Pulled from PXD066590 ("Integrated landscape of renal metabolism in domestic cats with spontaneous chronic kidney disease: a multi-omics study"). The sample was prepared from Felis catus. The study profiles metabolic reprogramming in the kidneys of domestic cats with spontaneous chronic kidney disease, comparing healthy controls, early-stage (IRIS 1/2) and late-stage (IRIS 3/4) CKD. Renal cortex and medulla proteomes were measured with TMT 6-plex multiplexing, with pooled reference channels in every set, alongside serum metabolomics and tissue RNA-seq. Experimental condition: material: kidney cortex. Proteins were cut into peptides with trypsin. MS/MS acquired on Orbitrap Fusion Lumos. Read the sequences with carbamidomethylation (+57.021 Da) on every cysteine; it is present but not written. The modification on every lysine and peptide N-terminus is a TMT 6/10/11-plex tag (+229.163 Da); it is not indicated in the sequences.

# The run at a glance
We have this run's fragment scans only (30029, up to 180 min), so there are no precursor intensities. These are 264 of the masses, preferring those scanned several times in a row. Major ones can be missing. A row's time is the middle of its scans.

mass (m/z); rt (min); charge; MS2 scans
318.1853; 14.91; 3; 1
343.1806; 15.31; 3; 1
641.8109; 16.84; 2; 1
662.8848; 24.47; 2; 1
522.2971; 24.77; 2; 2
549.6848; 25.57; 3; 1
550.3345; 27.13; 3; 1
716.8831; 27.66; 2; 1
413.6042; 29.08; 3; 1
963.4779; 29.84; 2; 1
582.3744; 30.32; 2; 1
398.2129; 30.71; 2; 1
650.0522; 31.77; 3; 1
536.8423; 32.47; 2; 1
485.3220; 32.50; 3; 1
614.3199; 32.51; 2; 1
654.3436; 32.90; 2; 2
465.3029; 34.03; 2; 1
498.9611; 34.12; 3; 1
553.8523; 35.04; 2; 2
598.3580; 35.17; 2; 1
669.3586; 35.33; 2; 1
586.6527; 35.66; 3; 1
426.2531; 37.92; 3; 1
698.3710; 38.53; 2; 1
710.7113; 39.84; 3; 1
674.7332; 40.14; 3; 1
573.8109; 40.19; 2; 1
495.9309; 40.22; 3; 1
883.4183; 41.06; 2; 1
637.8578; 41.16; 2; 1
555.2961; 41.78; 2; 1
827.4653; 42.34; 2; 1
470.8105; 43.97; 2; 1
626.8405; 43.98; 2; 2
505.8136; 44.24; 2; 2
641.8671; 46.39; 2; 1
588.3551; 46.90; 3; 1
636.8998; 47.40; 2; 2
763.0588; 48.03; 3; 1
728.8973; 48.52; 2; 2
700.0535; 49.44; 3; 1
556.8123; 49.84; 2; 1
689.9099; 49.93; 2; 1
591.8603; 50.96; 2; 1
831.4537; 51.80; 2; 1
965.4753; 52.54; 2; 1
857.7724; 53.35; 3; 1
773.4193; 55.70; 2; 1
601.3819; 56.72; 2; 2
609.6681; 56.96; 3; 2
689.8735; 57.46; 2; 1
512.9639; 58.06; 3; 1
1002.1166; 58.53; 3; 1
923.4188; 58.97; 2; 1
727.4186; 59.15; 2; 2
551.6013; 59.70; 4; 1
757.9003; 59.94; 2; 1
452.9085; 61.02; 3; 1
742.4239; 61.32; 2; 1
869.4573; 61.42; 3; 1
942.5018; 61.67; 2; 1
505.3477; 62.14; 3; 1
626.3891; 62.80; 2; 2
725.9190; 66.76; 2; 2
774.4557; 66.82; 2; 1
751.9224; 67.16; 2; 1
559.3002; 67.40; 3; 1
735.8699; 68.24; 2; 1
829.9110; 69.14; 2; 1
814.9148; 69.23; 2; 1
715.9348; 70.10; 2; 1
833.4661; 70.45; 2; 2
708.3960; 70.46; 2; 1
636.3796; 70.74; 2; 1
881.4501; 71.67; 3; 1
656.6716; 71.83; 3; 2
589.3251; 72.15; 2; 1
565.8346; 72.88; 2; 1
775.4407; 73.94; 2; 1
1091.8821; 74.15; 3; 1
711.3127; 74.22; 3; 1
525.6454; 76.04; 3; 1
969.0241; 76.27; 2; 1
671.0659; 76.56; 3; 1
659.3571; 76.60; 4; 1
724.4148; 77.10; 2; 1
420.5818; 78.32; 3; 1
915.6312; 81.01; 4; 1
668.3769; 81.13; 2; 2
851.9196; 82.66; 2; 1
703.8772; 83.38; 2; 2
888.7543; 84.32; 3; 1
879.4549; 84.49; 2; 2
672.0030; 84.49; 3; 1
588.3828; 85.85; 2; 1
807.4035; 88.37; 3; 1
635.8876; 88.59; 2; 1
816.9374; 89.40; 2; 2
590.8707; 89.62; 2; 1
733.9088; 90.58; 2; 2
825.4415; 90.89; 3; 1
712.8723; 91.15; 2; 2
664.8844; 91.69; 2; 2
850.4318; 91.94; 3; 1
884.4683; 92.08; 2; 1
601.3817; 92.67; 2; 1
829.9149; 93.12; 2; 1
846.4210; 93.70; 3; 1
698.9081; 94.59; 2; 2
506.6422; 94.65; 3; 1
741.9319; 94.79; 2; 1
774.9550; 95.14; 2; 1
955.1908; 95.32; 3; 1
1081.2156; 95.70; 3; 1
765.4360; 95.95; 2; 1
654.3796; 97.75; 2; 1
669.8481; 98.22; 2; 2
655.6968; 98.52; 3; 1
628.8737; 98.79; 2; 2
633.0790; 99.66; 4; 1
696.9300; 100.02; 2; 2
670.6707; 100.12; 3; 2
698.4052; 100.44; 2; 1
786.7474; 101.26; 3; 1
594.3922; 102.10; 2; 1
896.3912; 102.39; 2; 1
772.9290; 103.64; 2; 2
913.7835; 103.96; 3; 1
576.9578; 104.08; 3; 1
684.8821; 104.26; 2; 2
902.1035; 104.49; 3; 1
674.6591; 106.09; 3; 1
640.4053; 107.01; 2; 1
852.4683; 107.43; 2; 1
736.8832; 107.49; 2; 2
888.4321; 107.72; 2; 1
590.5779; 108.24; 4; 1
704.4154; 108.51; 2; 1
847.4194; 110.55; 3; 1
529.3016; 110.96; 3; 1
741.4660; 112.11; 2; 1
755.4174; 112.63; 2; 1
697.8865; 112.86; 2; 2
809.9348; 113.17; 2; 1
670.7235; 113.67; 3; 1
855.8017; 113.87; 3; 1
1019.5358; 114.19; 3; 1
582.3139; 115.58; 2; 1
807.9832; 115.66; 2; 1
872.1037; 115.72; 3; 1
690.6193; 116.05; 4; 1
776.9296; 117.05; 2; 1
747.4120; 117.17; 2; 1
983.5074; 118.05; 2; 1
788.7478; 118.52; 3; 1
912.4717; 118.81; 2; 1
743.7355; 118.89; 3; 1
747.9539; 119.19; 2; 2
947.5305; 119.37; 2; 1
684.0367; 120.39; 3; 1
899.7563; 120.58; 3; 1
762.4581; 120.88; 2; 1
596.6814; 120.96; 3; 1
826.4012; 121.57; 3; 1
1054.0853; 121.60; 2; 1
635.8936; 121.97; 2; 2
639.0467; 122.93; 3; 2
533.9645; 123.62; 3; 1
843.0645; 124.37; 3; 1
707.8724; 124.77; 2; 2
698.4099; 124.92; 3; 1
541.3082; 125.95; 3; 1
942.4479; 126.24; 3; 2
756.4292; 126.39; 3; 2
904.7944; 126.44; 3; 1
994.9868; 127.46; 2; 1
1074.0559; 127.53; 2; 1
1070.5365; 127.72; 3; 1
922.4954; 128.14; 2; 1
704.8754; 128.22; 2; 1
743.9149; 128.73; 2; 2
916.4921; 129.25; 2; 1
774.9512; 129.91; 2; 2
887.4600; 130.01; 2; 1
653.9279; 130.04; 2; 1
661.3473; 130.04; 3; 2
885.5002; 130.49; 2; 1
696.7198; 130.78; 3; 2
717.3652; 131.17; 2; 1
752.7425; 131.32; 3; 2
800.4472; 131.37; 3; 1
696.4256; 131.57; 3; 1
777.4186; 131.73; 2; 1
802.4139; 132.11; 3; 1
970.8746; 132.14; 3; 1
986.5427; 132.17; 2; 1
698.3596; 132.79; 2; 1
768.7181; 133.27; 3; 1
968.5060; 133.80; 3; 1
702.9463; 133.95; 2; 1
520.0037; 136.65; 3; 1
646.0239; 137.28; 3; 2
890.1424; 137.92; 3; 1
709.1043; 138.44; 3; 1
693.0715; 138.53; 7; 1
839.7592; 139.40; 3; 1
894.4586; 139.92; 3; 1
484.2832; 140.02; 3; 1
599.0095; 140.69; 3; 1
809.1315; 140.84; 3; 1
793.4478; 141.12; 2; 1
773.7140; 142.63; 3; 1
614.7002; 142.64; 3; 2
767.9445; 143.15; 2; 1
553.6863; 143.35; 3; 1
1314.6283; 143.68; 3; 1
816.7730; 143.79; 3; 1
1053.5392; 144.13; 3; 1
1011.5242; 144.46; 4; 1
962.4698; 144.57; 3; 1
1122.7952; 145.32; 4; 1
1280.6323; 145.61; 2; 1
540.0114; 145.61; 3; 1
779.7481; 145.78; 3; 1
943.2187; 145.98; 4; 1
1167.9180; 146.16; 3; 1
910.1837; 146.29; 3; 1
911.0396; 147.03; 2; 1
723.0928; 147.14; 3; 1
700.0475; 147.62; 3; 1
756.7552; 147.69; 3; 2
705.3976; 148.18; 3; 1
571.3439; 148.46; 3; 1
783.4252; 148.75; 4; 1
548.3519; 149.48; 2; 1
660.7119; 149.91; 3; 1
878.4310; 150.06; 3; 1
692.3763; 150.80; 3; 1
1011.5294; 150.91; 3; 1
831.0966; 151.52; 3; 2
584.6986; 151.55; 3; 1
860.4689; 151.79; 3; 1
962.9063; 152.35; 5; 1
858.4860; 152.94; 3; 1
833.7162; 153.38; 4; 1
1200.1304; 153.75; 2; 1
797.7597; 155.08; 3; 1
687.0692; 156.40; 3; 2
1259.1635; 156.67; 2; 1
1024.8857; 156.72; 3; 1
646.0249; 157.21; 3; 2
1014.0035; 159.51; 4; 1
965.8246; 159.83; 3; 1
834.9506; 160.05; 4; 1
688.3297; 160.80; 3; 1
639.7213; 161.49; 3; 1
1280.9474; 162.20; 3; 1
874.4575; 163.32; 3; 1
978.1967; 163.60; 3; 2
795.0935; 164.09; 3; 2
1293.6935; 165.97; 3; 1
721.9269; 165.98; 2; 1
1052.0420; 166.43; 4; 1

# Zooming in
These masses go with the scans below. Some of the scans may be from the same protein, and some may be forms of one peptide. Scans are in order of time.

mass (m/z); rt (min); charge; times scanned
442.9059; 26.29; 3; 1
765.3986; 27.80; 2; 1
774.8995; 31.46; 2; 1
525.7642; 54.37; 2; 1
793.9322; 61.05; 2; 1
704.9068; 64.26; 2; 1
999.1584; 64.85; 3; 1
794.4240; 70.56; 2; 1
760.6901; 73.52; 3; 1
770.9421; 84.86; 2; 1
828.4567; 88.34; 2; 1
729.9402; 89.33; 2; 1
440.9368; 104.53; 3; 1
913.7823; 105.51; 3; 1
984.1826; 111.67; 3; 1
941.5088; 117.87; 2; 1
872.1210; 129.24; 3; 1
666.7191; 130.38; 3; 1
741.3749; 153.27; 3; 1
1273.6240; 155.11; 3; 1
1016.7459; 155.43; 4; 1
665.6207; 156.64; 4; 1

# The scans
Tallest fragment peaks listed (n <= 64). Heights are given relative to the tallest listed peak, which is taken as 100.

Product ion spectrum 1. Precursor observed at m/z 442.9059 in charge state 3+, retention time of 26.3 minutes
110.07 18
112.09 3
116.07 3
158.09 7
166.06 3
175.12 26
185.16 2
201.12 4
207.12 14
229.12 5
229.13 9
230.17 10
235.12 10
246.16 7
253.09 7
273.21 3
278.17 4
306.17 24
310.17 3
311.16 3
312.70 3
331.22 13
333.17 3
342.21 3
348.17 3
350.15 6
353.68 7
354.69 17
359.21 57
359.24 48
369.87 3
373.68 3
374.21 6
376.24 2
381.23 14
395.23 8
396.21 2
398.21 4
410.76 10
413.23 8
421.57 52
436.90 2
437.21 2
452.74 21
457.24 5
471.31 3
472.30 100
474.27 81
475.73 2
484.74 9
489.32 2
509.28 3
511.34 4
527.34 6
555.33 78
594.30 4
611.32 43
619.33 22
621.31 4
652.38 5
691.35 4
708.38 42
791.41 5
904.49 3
Call: ELM(+15.99)PHDLAR
Confidence: near certain, 99%
Also possible: nothing close
Source protein: Trifunctional enzyme subunit beta, mitochondrial (HADHB, A0ABI7XL76)
Peaks accounted for: 472.30 [b2]; 474.27 [y4]; 555.33 [b3-CH4SO]; 359.21 [b1]; 421.57 [p-CH4SO(3+)]; 359.24 [y3]; 611.32 [y5]; 708.38 [y6]; 175.12 [y1]; 306.17 [y5(2+)]; 619.33 [b3]; 110.07 [imm H]; 354.69 [y6(2+)]; 207.12 [internal PH-CO]; 331.22 [a1]; 235.12 [internal PH]; 230.17 [tag ion]; 229.13 [y2-NH3]; 484.74 [b6(2+)]; 246.16 [y2]; 158.09 [y1-NH3]; 253.09 [internal HD]; 350.15 [internal PHD]; 791.41 [y7-CH4SO]; 457.24 [y4-NH3]; 229.12 [internal DL]; 652.38 [b4-CH4SO]; 201.12 [internal DL-CO]; 594.30 [y5-NH3]; 691.35 [y6-NH3]; 904.49 [y8-CH4SO]; 112.09 [imm R-NH3]; 342.21 [y3-NH3]; 437.21 [internal HDLA]; 436.90 [p-H2O(3+)]; 475.73 [b6-H2O(2+)]

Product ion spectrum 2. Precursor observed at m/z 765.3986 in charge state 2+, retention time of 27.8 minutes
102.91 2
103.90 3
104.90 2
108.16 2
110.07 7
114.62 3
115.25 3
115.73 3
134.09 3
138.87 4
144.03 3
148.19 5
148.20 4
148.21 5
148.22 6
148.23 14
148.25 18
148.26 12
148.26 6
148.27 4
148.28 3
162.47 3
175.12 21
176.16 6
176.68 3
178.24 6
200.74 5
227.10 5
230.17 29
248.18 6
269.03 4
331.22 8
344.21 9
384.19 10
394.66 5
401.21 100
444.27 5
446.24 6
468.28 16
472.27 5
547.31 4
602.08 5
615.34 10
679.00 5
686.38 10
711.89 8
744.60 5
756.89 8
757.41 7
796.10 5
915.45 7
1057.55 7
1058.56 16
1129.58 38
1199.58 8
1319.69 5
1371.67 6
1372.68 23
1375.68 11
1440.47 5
Call: THFAASVADPER
Confidence: near certain, 99%
Also possible: nothing close
Source protein: Acyl-CoA synthetase short-chain family member 3, mitochondrial (ACSS3, A0ABI7XHX6)
Peaks accounted for: 401.21 [y3]; 1129.58 [b9]; 230.17 [tag ion]; 175.12 [y1]; 468.28 [b2]; 384.19 [y3-NH3]; 686.38 [b4]; 615.34 [b3]; 331.22 [b1]; 1199.58 [y11]; 110.07 [imm H]; 915.45 [y9]; 757.41 [b5]; 227.10 [internal PE]

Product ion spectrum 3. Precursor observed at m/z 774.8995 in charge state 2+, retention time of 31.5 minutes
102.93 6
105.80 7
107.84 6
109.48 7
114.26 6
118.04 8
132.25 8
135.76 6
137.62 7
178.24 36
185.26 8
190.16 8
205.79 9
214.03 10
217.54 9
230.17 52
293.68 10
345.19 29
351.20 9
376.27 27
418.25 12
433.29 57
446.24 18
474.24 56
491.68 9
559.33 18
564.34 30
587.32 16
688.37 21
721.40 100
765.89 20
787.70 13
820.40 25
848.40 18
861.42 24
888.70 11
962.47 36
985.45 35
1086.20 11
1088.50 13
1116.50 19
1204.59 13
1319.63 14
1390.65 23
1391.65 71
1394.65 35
Call: DEITCHMGK
Confidence: near certain, 99%
Also possible: nothing close
Source protein: Sushi domain-containing protein (CFH, A0ABI7ZF47)
Peaks accounted for: 433.29 [y2]; 474.24 [b2]; 230.17 [tag ion]; 962.47 [y6]; 985.45 [b6]; 564.34 [y3]; 345.19 [b1]; 376.27 [y1]; 820.40 [a5]; 861.42 [y5]; 688.37 [b4]; 765.89 [p-H2O(2+)]; 1116.50 [b7]; 848.40 [b5]; 446.24 [a2]; 559.33 [a3]; 587.32 [b3]; 1204.59 [y8]; 1088.50 [a7]; 351.20 [y4(2+)]

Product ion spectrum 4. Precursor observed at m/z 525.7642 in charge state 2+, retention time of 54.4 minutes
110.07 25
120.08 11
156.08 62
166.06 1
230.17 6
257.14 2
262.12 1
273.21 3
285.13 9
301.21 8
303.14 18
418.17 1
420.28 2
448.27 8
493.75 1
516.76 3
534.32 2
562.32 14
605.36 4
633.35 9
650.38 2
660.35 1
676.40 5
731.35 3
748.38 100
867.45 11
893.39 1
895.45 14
Call: AFNADFH
Confidence: near certain, 99%
Also possible: nothing close
Source protein: Isovaleryl-CoA dehydrogenase, mitochondrial (IVD, A0ABI7Y7Z3)
Peaks accounted for: 748.38 [b5]; 156.08 [y1]; 110.07 [imm H]; 303.14 [y2]; 562.32 [b3]; 895.45 [b6]; 867.45 [a6]; 120.08 [imm F]; 633.35 [b4]; 285.13 [y2-H2O]; 448.27 [b2]; 301.21 [b1]; 230.17 [tag ion]; 605.36 [a4]; 731.35 [b5-NH3]; 273.21 [a1]; 516.76 [p-H2O(2+)]; 420.28 [a2]; 534.32 [a3]; 418.17 [y3]; 262.12 [internal FN]

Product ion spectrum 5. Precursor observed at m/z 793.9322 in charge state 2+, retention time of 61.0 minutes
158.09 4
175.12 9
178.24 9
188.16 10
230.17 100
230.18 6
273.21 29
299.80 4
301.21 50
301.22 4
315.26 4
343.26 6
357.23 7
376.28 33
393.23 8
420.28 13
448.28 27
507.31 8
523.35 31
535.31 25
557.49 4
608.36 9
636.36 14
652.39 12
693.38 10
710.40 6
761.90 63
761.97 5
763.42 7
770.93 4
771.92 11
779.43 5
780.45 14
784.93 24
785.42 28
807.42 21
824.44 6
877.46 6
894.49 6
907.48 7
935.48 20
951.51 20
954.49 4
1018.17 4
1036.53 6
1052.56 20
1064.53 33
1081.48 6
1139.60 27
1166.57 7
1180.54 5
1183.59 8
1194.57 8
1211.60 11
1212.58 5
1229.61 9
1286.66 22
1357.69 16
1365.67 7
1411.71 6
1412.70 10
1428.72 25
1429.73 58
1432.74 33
Call: AFSTGNQEFK
Confidence: near certain, 99%
Also possible: nothing close
Source protein: Pantetheinase (VNN1, A0ABI7XA64)
Peaks accounted for: 230.17 [tag ion]; 301.21 [b1]; 376.28 [y1]; 1064.53 [b8]; 523.35 [y2]; 273.21 [a1]; 785.42 [p-NH3(2+)]; 448.28 [b2]; 1139.60 [y8]; 535.31 [b3]; 784.93 [p-H2O(2+)]; 1286.66 [y9]; 807.42 [b6]; 951.51 [y6]; 935.48 [b7]; 1052.56 [y7]; 780.45 [y4]; 636.36 [b4]; 420.28 [a2]; 652.39 [y3]; 1211.60 [b9]; 693.38 [b5]; 608.36 [a4]; 1194.57 [b9-NH3]; 507.31 [a3]; 763.42 [y4-NH3]; 894.49 [y5]; 1036.53 [a8]; 779.43 [a6]

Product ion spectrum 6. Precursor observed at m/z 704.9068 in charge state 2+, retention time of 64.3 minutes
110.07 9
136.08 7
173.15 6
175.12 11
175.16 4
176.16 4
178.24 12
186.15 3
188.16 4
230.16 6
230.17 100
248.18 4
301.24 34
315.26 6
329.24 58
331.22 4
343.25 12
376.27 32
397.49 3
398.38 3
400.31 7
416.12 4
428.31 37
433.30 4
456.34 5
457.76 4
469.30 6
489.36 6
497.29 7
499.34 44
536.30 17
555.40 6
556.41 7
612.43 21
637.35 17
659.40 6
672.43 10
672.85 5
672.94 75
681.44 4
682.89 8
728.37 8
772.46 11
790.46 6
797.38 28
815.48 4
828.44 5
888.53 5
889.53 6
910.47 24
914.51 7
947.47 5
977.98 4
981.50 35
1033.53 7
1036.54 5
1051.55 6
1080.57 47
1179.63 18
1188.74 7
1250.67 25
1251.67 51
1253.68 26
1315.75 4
Call: VVALCTCK
Confidence: near certain, 99%
Also possible: nothing close
Source protein: MLLT6, PHD finger containing (A0ABI7YNF9)
Peaks accounted for: 230.17 [tag ion]; 329.24 [b1]; 1080.57 [y7]; 499.34 [b3]; 428.31 [b2]; 981.50 [y6]; 301.24 [a1]; 376.27 [y1]; 797.38 [y4]; 910.47 [y5]; 612.43 [b4]; 536.30 [y2]; 637.35 [y3]; 772.46 [b5]; 400.31 [a2]; 1033.53 [b7]

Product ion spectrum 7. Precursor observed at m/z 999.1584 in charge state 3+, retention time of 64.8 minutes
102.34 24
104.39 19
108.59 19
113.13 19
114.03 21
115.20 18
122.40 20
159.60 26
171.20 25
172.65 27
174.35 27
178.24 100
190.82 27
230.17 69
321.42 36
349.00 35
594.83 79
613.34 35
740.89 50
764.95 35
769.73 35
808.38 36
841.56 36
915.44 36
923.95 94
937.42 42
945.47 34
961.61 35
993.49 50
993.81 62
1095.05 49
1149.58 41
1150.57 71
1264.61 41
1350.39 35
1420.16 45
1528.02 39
Call: ETQKENYEHNDLVEYVCNPR
Confidence: very likely, 90%
Also possible: nothing close
Source protein: Sushi domain-containing protein (CFH, A0ABI7ZF47)
Peaks accounted for: 923.95 [b11(2+)]; 594.83 [b6(2+)]; 230.17 [tag ion]; 740.89 [b8(2+)]; 993.49 [p-NH3(3+)]; 937.42 [y7]; 1264.61 [y10]; 1149.58 [y9]; 808.38 [y6]; 915.44 [b11-NH3(2+)]

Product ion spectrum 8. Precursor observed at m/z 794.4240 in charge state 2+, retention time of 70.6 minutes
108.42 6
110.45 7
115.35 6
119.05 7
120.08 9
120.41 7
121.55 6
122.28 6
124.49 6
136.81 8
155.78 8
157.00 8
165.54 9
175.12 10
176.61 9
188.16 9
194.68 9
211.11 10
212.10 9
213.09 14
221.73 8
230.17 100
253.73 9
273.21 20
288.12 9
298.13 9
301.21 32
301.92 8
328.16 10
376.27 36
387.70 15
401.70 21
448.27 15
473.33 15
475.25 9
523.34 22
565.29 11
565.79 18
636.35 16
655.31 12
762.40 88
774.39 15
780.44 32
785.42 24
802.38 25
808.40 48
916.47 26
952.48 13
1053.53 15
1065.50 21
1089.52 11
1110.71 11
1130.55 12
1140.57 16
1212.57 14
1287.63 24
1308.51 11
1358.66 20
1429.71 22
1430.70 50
Compared with scan 5, the neutral mass is about 0.98 Da heavier. The peaks in common include scan 5's b1, b2, b4, y1, y2 and y4. Shifted by that mass: scan 5's b6 to 808.40, b8 to 1065.50, b9 to 1212.57, y6 to 952.48, y7 to 1053.53.
Call: AFSTGN(+0.98)QEFK
Confidence: near certain, 99%
Also possible: nothing close
Source protein: Pantetheinase (VNN1, A0ABI7XA64)
Peaks accounted for: 230.17 [tag ion]; 808.40 [b6]; 376.27 [y1]; 301.21 [b1]; 780.44 [y4]; 1287.63 [y9]; 785.42 [p-H2O(2+)]; 523.34 [y2]; 1065.50 [b8]; 273.21 [a1]; 636.35 [b4]; 1140.57 [y8]; 1053.53 [y7]; 448.27 [b2]; 1212.57 [b9]; 952.48 [y6]; 120.08 [imm F]

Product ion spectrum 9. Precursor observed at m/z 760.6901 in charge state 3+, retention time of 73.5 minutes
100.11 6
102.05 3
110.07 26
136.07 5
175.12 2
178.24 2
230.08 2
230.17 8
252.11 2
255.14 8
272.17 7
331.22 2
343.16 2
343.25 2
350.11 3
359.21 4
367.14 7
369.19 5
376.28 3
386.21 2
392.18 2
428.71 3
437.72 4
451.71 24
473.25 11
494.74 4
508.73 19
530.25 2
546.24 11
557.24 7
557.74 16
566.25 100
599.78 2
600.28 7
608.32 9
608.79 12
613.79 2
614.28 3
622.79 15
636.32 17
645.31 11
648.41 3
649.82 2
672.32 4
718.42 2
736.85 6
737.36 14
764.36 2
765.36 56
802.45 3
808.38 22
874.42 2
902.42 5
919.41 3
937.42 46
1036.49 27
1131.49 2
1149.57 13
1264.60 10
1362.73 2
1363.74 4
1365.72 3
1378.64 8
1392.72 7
Compared with scan 7, the neutral mass is about 715.40 Da lighter. Shared peaks include that scan's y6, y7, y9 and y10. Moved by the same mass, divided by the ion's charge: that scan's b11(2+) to 566.25 (b7(2+) here).
Call: ENYEHNDLVEYVCNPR
Confidence: near certain, 99%
Also possible: nothing close
Source protein: Sushi domain-containing protein (CFH, A0ABI7ZF47)
Peaks accounted for: 566.25 [b7(2+)]; 765.36 [b4]; 937.42 [y7]; 1036.49 [y8]; 110.07 [imm H]; 451.71 [b5(2+)]; 808.38 [y6]; 508.73 [b6(2+)]; 636.32 [b3]; 557.74 [b7-NH3(2+)]; 622.79 [b8(2+)]; 737.36 [a4]; 1149.57 [y9]; 546.24 [y4]; 473.25 [b2]; 645.31 [y5]; 1264.60 [y10]; 608.32 [a3]; 230.17 [tag ion]; 1378.64 [y11]; 255.14 [y2-NH3]; 557.24 [b7-H2O(2+)]; 272.17 [y2]; 367.14 [internal HND]; 736.85 [b10(2+)]; 902.42 [b5]; 136.07 [imm Y]; 369.19 [y3-NH3]; 672.32 [b9(2+)]; 359.21 [b1]; 919.41 [y7-H2O]; 614.28 [b8-NH3(2+)]; 102.05 [imm E]; 252.11 [internal HN]; 874.42 [a5]; 331.22 [a1]; 230.08 [internal ND]; 1131.49 [b7]; 386.21 [y3]; 343.16 [internal NDL]; 613.79 [b8-H2O(2+)]; 175.12 [y1]; 392.18 [internal VEY]

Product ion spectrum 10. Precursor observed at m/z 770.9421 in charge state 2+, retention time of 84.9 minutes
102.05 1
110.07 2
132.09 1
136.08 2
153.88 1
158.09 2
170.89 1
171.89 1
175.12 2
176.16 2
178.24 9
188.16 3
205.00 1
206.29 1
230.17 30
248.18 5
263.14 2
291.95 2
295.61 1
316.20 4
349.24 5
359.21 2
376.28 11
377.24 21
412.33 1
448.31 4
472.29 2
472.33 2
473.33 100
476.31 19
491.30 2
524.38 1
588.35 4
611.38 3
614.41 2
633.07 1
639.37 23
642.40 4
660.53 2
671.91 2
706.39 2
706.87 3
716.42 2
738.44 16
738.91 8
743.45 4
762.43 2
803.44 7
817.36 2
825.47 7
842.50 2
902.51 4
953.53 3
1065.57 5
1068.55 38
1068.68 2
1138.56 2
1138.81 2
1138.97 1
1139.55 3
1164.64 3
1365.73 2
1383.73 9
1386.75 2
Call: FVYVSQDPK
Confidence: near certain, 99%
Also possible: nothing close
Source protein: Trifunctional enzyme subunit beta, mitochondrial (HADHB, A0ABI7XL76)
Peaks accounted for: 473.33 [y2]; 1068.55 [b7]; 230.17 [tag ion]; 639.37 [b3]; 377.24 [b1]; 476.31 [b2]; 738.44 [b4]; 376.28 [y1]; 825.47 [b5]; 803.44 [y5]; 349.24 [a1]; 1065.57 [y7]; 448.31 [a2]; 588.35 [y3]; 902.51 [y6]; 1164.64 [y8]; 953.53 [b6]; 611.38 [a3]; 762.43 [p-NH3(2+)]; 716.42 [y4]; 263.14 [internal VY]; 136.08 [imm Y]

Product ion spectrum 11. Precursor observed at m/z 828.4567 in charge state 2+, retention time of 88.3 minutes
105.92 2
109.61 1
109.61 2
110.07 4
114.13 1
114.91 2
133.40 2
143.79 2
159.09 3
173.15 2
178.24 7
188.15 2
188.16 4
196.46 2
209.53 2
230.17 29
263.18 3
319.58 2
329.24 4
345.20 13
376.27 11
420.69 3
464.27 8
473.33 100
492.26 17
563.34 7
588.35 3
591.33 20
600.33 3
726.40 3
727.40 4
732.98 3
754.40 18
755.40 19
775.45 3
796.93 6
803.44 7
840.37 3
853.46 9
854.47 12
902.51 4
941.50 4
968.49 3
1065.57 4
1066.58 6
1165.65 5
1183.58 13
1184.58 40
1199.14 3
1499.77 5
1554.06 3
Against scan 10, this peptide measures about 115.03 Da heavier. Shared peaks include scan 10's y1, y2, y3, y5, y6 and y7. Shifted by that mass: scan 10's b1 to 492.26 (b2 here), b2 to 591.33 (b3 here), b3 to 754.40 (b4 here), b4 to 853.46 (b5 here), b7 to 1183.58 (b8 here).
Call: DFVYVSQDPK
Confidence: near certain, 99%
Also possible: nothing close
Source protein: Trifunctional enzyme subunit beta, mitochondrial (HADHB, A0ABI7XL76)
Peaks accounted for: 473.33 [y2]; 230.17 [tag ion]; 591.33 [b3]; 754.40 [b4]; 492.26 [b2]; 1183.58 [b8]; 345.20 [b1]; 376.27 [y1]; 853.46 [b5]; 464.27 [a2]; 563.34 [a3]; 803.44 [y5]; 1065.57 [y7]; 902.51 [y6]; 588.35 [y3]; 726.40 [a4]

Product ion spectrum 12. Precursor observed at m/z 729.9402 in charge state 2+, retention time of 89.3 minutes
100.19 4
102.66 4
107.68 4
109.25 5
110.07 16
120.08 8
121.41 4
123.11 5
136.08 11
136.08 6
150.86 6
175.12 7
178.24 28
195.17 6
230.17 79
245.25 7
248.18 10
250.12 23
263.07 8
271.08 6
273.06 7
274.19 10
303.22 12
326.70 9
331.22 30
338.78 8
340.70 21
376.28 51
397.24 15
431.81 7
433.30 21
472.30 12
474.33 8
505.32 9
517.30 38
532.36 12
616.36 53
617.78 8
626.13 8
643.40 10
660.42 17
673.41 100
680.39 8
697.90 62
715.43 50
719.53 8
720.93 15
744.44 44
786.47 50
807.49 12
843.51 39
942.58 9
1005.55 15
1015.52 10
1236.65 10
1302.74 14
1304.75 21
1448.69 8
Call: TWVVAPAEK
Confidence: near certain, 99%
Also possible: nothing close
Source protein: Epidermal growth factor receptor pathway substrate 15 (EPS15, A0ABI7YZM7)
Peaks accounted for: 673.41 [y4]; 230.17 [tag ion]; 616.36 [b3]; 376.28 [y1]; 715.43 [b4]; 786.47 [b5]; 744.44 [y5]; 843.51 [y6]; 517.30 [b2]; 331.22 [b1]; 720.93 [p-H2O(2+)]; 303.22 [a1]; 942.58 [y7]; 505.32 [y2]

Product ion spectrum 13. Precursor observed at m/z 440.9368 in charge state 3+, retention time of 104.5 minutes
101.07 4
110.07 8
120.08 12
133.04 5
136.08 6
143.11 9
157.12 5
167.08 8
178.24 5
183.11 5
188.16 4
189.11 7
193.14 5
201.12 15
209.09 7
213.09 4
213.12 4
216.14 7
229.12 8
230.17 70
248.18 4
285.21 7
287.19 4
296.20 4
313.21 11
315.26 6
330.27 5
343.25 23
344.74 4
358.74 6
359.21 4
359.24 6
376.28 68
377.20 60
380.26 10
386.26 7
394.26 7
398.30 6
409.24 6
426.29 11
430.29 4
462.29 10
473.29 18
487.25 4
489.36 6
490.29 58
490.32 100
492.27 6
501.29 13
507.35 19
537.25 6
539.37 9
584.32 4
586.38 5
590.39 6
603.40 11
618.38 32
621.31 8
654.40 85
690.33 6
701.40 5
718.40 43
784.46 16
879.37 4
Call: M(+15.99)LLDLNK
Confidence: near certain, 98%
Also possible: nothing close
Source protein: Trifunctional enzyme subunit beta, mitochondrial (HADHB, A0ABI7XL76)
Peaks accounted for: 490.32 [y2]; 654.40 [b4-CH4SO]; 230.17 [tag ion]; 376.28 [y1]; 377.20 [b1]; 490.29 [b2]; 718.40 [b4]; 473.29 [y2-NH3]; 201.12 [internal LD-CO]; 426.29 [b2-CH4SO]; 603.40 [y3]; 462.29 [a2]; 539.37 [b3-CH4SO]; 229.12 [internal LD]; 586.38 [y3-NH3]; 701.40 [y4-NH3]

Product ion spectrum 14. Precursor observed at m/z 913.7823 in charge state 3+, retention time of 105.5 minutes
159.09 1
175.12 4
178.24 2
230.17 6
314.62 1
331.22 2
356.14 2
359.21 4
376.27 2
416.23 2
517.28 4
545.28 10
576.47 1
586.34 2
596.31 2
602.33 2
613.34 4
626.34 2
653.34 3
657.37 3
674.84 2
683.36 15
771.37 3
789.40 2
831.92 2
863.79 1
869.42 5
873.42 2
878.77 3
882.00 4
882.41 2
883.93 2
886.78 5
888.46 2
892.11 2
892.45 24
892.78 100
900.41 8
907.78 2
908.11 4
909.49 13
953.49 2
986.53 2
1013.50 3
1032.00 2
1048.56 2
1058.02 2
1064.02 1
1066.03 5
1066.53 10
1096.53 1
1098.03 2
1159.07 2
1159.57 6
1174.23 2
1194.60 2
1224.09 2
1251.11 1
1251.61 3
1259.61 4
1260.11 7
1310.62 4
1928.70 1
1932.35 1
Call: EGEPEELM(+15.99)VDNWRPAQPLNNR
Confidence: near certain, 99%
Also possible: nothing close
Source protein: Carbonic anhydrase (CA2, A0ABI7XXV4)
Peaks accounted for: 892.45 [p-CH4SO(3+)]; 683.36 [y11(2+)]; 909.49 [y8]; 545.28 [b3]; 1066.53 [y18-CH4SO(2+) isotope]; 900.41 [b6]; 230.17 [tag ion]; 1066.03 [y18-CH4SO(2+)]; 175.12 [y1]; 613.34 [y5]; 517.28 [a3]; 1259.61 [b9]; 908.11 [p-NH3(3+)]; 359.21 [b1]; 1310.62 [b10-CH4SO]; 771.37 [b5]; 1013.50 [b7]; 596.31 [y5-NH3]; 1048.56 [y9-NH3]; 674.84 [y11-NH3(2+)]; 416.23 [b2]; 626.34 [y10(2+)]; 907.78 [p-H2O(3+)]; 1098.03 [y18(2+)]; 331.22 [a1]; 356.14 [internal EPE]; 1096.53 [b8-CH4SO]; 159.09 [imm W]

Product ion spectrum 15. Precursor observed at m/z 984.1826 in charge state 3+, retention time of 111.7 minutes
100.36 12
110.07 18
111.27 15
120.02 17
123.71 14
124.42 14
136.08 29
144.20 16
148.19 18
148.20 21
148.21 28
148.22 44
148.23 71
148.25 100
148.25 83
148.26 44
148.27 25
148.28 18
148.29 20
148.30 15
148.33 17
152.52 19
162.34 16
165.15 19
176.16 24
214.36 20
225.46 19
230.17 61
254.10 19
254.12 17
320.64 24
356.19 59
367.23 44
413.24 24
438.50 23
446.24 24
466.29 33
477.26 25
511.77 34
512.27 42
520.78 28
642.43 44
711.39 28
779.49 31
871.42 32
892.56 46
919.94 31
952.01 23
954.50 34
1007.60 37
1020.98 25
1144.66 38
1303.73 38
Call: HVMNLESVNTYEGTHDIHALILGR picked at isotope +2
Confidence: very likely, 90%
Also possible: nothing close
Source protein: Glutaryl-CoA dehydrogenase, mitochondrial (GCDH, A0ABI8ART4)
Peaks accounted for: 230.17 [tag ion]; 356.19 [b4(2+)]; 892.56 [y8]; 367.23 [b1]; 642.43 [y6]; 512.27 [b7-NH3(2+)]; 1144.66 [y10]; 1007.60 [y9]; 511.77 [b7-H2O(2+)]; 466.29 [b2]; 779.49 [y7]; 136.08 [imm Y]; 711.39 [b4]; 520.78 [b7(2+)]; 477.26 [b6(2+)]; 110.07 [imm H]

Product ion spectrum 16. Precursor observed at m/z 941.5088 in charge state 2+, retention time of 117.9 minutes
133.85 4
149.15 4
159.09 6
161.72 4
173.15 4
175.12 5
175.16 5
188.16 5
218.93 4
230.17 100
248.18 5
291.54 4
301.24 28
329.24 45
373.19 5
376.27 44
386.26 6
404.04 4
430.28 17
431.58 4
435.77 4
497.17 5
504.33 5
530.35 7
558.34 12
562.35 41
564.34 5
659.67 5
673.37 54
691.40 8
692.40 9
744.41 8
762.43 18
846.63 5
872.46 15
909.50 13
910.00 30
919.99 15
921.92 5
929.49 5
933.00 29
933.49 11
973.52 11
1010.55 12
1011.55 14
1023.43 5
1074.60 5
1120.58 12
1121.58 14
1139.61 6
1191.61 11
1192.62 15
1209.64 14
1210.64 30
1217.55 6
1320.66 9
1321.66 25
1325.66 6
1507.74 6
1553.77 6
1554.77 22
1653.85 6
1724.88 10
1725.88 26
Call: VTQDAQTFAEWK
Confidence: near certain, 99%
Also possible: nothing close
Source protein: Alpha-galactosidase (NAGA, A0ABI7ZHI5)
Peaks accounted for: 230.17 [tag ion]; 673.37 [b4]; 329.24 [b1]; 376.27 [y1]; 562.35 [y2]; 301.24 [a1]; 762.43 [y4]; 430.28 [b2]; 872.46 [b6]; 1192.62 [y8-NH3]; 1121.58 [y7-NH3]; 1011.55 [y6 isotope]; 1209.64 [y8]; 909.50 [y5]; 558.34 [b3]; 1010.55 [y6]; 1120.58 [b8]; 973.52 [b7]; 1191.61 [b9]; 1320.66 [b10]; 691.40 [y3]; 744.41 [b5]; 530.35 [a3]; 1553.77 [y11]; 159.09 [imm W]

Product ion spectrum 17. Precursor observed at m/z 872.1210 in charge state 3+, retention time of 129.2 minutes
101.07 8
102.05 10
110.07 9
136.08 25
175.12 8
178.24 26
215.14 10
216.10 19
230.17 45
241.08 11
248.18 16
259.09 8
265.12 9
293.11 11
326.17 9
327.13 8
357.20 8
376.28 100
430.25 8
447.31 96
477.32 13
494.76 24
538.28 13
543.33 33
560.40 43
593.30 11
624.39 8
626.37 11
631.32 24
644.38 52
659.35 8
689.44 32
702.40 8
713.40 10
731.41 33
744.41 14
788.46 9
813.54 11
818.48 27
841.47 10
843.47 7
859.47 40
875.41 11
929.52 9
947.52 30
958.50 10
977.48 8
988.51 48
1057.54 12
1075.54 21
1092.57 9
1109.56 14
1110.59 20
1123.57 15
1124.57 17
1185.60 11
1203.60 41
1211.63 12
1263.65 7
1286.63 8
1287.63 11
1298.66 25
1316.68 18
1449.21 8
Call: AELTSQESQISTYEEELAK
Confidence: near certain, 99%
Also possible: nothing close
Source protein: Epidermal growth factor receptor pathway substrate 15 (EPS15, A0ABI7YZM7)
Peaks accounted for: 376.28 [y1]; 447.31 [y2]; 644.38 [b4]; 988.51 [b7]; 230.17 [tag ion]; 560.40 [y3]; 1203.60 [b9]; 859.47 [b6]; 731.41 [b5]; 543.33 [b3]; 689.44 [y4]; 947.52 [y6]; 818.48 [y5]; 136.08 [imm Y]; 1298.66 [y9]; 1075.54 [b8]; 1110.59 [y7]; 216.10 [internal SQ]; 1316.68 [b10]; 1211.63 [y8]; 1057.54 [b8-H2O]; 1185.60 [b9-H2O]; 293.11 [internal YE]; 241.08 [internal EE-H2O]; 626.37 [b4-H2O]; 102.05 [imm E]; 713.40 [b5-H2O]; 841.47 [b6-H2O]; 215.14 [internal LT]; 265.12 [internal TY]; 1092.57 [y7-H2O]; 929.52 [y6-H2O]; 977.48 [y15-NH3(2+)]; 430.25 [b2]; 101.07 [imm Q]; 259.09 [internal EE]

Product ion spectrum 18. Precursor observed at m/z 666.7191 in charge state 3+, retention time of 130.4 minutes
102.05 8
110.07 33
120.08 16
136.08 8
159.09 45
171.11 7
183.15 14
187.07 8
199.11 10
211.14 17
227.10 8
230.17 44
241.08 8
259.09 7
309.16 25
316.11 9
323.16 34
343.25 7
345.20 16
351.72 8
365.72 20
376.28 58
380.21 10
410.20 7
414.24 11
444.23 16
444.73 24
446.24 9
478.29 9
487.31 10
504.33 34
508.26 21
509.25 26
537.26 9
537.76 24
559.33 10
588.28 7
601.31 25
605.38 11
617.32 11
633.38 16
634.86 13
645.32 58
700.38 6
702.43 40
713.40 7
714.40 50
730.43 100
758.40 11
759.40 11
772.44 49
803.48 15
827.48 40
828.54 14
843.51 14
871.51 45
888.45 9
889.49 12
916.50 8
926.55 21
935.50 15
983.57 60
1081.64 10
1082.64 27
Call: QNEILVGVWPEQK
Confidence: near certain, 99%
Also possible: nothing close
Source protein: Sushi domain-containing protein (CFH, A0ABI7ZF47)
Peaks accounted for: 730.43 [y4]; 983.57 [b7]; 376.28 [y1]; 714.40 [b4]; 159.09 [imm W]; 230.17 [tag ion]; 827.48 [b5]; 504.33 [y2]; 1082.64 [b8]; 601.31 [b3]; 926.55 [b6]; 365.72 [y4(2+)]; 633.38 [y3]; 487.31 [y2-NH3]; 916.50 [y5]; 102.05 [imm E]; 713.40 [y4-NH3]

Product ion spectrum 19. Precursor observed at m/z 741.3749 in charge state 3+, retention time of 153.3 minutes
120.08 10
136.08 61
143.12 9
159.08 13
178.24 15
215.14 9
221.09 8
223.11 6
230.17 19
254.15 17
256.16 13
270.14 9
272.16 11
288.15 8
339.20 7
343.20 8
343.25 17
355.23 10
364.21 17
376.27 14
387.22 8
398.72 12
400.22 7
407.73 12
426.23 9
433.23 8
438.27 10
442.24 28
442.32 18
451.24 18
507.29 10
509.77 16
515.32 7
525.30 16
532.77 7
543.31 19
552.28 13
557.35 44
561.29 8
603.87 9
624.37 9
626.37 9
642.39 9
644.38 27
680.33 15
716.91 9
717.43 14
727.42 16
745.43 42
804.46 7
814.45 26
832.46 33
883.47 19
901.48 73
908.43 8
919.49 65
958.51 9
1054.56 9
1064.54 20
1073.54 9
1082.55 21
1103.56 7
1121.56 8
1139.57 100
Call: MN(+0.98)GFIDQIDGIVHFETR
Confidence: long shot, 30%
Also possible: other, likely, 70%
Source protein: COP9 signalosome complex subunit 4 (COPS4, A0ABI7Y5P5), if the peptide is right
Peaks accounted for: 901.48 [y7]; 442.24 [y7-H2O(2+)]; 883.47 [y7-H2O]; 230.17 [tag ion]; 451.24 [y7(2+)]; 680.33 [b4]; 552.28 [y4]; 120.08 [imm F]; 1073.54 [y9]; 958.51 [y8]; 908.43 [b6]

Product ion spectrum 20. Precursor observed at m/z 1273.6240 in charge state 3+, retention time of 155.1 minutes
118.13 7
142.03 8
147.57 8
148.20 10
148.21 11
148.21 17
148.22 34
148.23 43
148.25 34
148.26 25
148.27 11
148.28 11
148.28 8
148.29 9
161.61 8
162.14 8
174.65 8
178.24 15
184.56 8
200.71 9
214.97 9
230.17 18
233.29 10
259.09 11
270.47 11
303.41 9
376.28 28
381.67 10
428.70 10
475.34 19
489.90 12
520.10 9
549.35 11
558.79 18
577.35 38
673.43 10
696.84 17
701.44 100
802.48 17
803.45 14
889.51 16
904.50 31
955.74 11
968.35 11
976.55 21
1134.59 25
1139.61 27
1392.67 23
Call: ISFPETTEEELEEIASENSDSIYSSTPEVK
Confidence: very likely, 90%
Also possible: nothing close
Source protein: Serine-threonine kinase receptor-associated protein (STRAP, A0ABI7Z2K7)
Peaks accounted for: 701.44 [y4]; 577.35 [b3]; 904.50 [b6]; 376.28 [y1]; 1139.61 [y8]; 1134.59 [b8]; 1392.67 [b10]; 976.55 [y7]; 475.34 [y2]; 230.17 [tag ion]; 802.48 [y5]; 889.51 [y6]; 803.45 [b5]; 259.09 [internal EE]; 549.35 [a3]

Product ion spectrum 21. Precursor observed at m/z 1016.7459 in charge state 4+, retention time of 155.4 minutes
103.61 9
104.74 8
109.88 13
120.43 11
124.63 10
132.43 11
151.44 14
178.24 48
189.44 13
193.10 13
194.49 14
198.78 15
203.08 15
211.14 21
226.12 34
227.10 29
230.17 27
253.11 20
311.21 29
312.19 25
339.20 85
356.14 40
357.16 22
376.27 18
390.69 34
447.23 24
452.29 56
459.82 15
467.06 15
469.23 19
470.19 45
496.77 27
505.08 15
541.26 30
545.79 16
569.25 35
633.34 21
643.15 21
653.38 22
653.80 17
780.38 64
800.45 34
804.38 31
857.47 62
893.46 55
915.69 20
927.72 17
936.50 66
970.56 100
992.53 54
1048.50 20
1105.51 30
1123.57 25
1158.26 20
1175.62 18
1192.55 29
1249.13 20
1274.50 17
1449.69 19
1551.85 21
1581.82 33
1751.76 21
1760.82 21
Call: ASSTGM(+15.99)IVMDGVEVPEENVLPDVSGLSGPFGCLNNAR
Confidence: very likely, 90%
Also possible: nothing close
Source protein: Glutaryl-CoA dehydrogenase, mitochondrial (GCDH, A0ABI8ART4)
Peaks accounted for: 780.38 [b6]; 893.46 [b7]; 992.53 [b8]; 470.19 [internal PEEN]; 356.14 [internal PEE]; 569.25 [internal PEENV]; 804.38 [y7]; 1105.51 [y10]; 1192.55 [y11]; 230.17 [tag ion]; 1123.57 [b9]; 633.34 [b5]; 1760.82 [y17]; 1048.50 [y9]; 1449.69 [y14]

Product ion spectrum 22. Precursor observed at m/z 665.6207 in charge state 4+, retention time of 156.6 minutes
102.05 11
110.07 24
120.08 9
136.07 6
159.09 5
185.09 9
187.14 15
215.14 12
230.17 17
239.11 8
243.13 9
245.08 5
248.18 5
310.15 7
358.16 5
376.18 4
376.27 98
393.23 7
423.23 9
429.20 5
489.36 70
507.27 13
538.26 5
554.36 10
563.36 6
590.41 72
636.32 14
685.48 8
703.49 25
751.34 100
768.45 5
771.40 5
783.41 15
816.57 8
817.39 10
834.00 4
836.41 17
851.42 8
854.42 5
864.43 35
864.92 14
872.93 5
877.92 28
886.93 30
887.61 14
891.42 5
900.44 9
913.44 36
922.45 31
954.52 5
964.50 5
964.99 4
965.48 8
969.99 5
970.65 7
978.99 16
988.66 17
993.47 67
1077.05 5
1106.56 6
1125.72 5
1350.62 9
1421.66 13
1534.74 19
Call: YNEDLELEDAIHTAILTLK
Confidence: near certain, 99%
Also possible: nothing close
Source protein: Proteasome subunit alpha type (PSMA2, A0ABI7XCI5)
Peaks accounted for: 751.34 [b4]; 376.27 [y1]; 590.41 [y3]; 489.36 [y2]; 993.47 [b6]; 913.44 [b14-H2O(2+)]; 864.43 [b5]; 922.45 [b14(2+)]; 886.93 [b13(2+)]; 877.92 [b13-H2O(2+)]; 703.49 [y4]; 110.07 [imm H]; 1534.74 [b11]; 836.41 [b12(2+)]; 988.66 [y7]; 230.17 [tag ion]; 978.99 [b15(2+)]; 187.14 [internal LT-CO]; 636.32 [b3]; 887.61 [y6]; 1421.66 [b10]; 507.27 [b2]; 215.14 [internal LT]; 102.05 [imm E]; 554.36 [y8-H2O(2+)]; 243.13 [internal LE]; 423.23 [internal AIHT]; 1350.62 [b9]; 816.57 [y5]; 239.11 [internal HT]; 685.48 [y4-H2O]; 965.48 [a6]; 393.23 [b1]; 310.15 [internal HTA]; 970.65 [y7-H2O]; 136.07 [imm Y]; 563.36 [y8(2+)]; 1106.56 [b7]; 1077.05 [b17-H2O(2+)]; 429.20 [internal LEDA]; 358.16 [internal EDL]; 1125.72 [y8]; 768.45 [y12-H2O(2+)]; 245.08 [internal ED]; 969.99 [b15-H2O(2+)]; 834.00 [y13(2+)]

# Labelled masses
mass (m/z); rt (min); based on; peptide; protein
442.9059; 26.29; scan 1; ELM(+15.99)PHDLAR; HADHB
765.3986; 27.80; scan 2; THFAASVADPER; ACSS3
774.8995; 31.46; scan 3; DEITCHMGK; CFH
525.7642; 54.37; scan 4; AFNADFH; IVD
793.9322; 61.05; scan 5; AFSTGNQEFK; VNN1
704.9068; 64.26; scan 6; VVALCTCK; MLLT6, PHD finger containing (A0ABI7YNF9)
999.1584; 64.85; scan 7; ETQKENYEHNDLVEYVCNPR; CFH
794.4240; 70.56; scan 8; AFSTGN(+0.98)QEFK; VNN1
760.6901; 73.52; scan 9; ENYEHNDLVEYVCNPR; CFH
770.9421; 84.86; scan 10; FVYVSQDPK; HADHB
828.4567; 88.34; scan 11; DFVYVSQDPK; HADHB
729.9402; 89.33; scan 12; TWVVAPAEK; EPS15
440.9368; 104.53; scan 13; M(+15.99)LLDLNK; HADHB
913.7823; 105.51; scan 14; EGEPEELM(+15.99)VDNWRPAQPLNNR; CA2
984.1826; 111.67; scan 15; HVMNLESVNTYEGTHDIHALILGR picked at isotope +2; GCDH
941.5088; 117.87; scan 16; VTQDAQTFAEWK; NAGA
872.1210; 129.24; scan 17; AELTSQESQISTYEEELAK; EPS15
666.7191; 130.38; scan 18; QNEILVGVWPEQK; CFH
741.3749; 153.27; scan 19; MN(+0.98)GFIDQIDGIVHFETR (only a guess); COPS4, if the peptide is right
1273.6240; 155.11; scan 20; ISFPETTEEELEEIASENSDSIYSSTPEVK; STRAP
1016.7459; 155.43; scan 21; ASSTGM(+15.99)IVMDGVEVPEENVLPDVSGLSGPFGCLNNAR; GCDH
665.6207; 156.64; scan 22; YNEDLELEDAIHTAILTLK; PSMA2

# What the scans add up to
- Scans 1, 10, 11 and 13: 4 peptides of Trifunctional enzyme subunit beta, mitochondrial (HADHB, A0ABI7XL76). These scans cover residues 108-116, 217-223 and 374-383 of its 509 residues.
- Scans 3, 7, 9 and 18: 4 peptides of Sushi domain-containing protein (CFH, A0ABI7ZF47). These scans cover residues 29-41, 642-661 and 918-926 of its 1181 residues.
- Scans 12 and 17: 2 peptides of Epidermal growth factor receptor pathway substrate 15 (EPS15, A0ABI7YZM7). These scans cover residues 220-228 and 434-452 of its 905 residues.
- Scans 15 and 21: 2 peptides of Glutaryl-CoA dehydrogenase, mitochondrial (GCDH, A0ABI8ART4). These scans cover residues 258-294 and 403-426 of its 438 residues.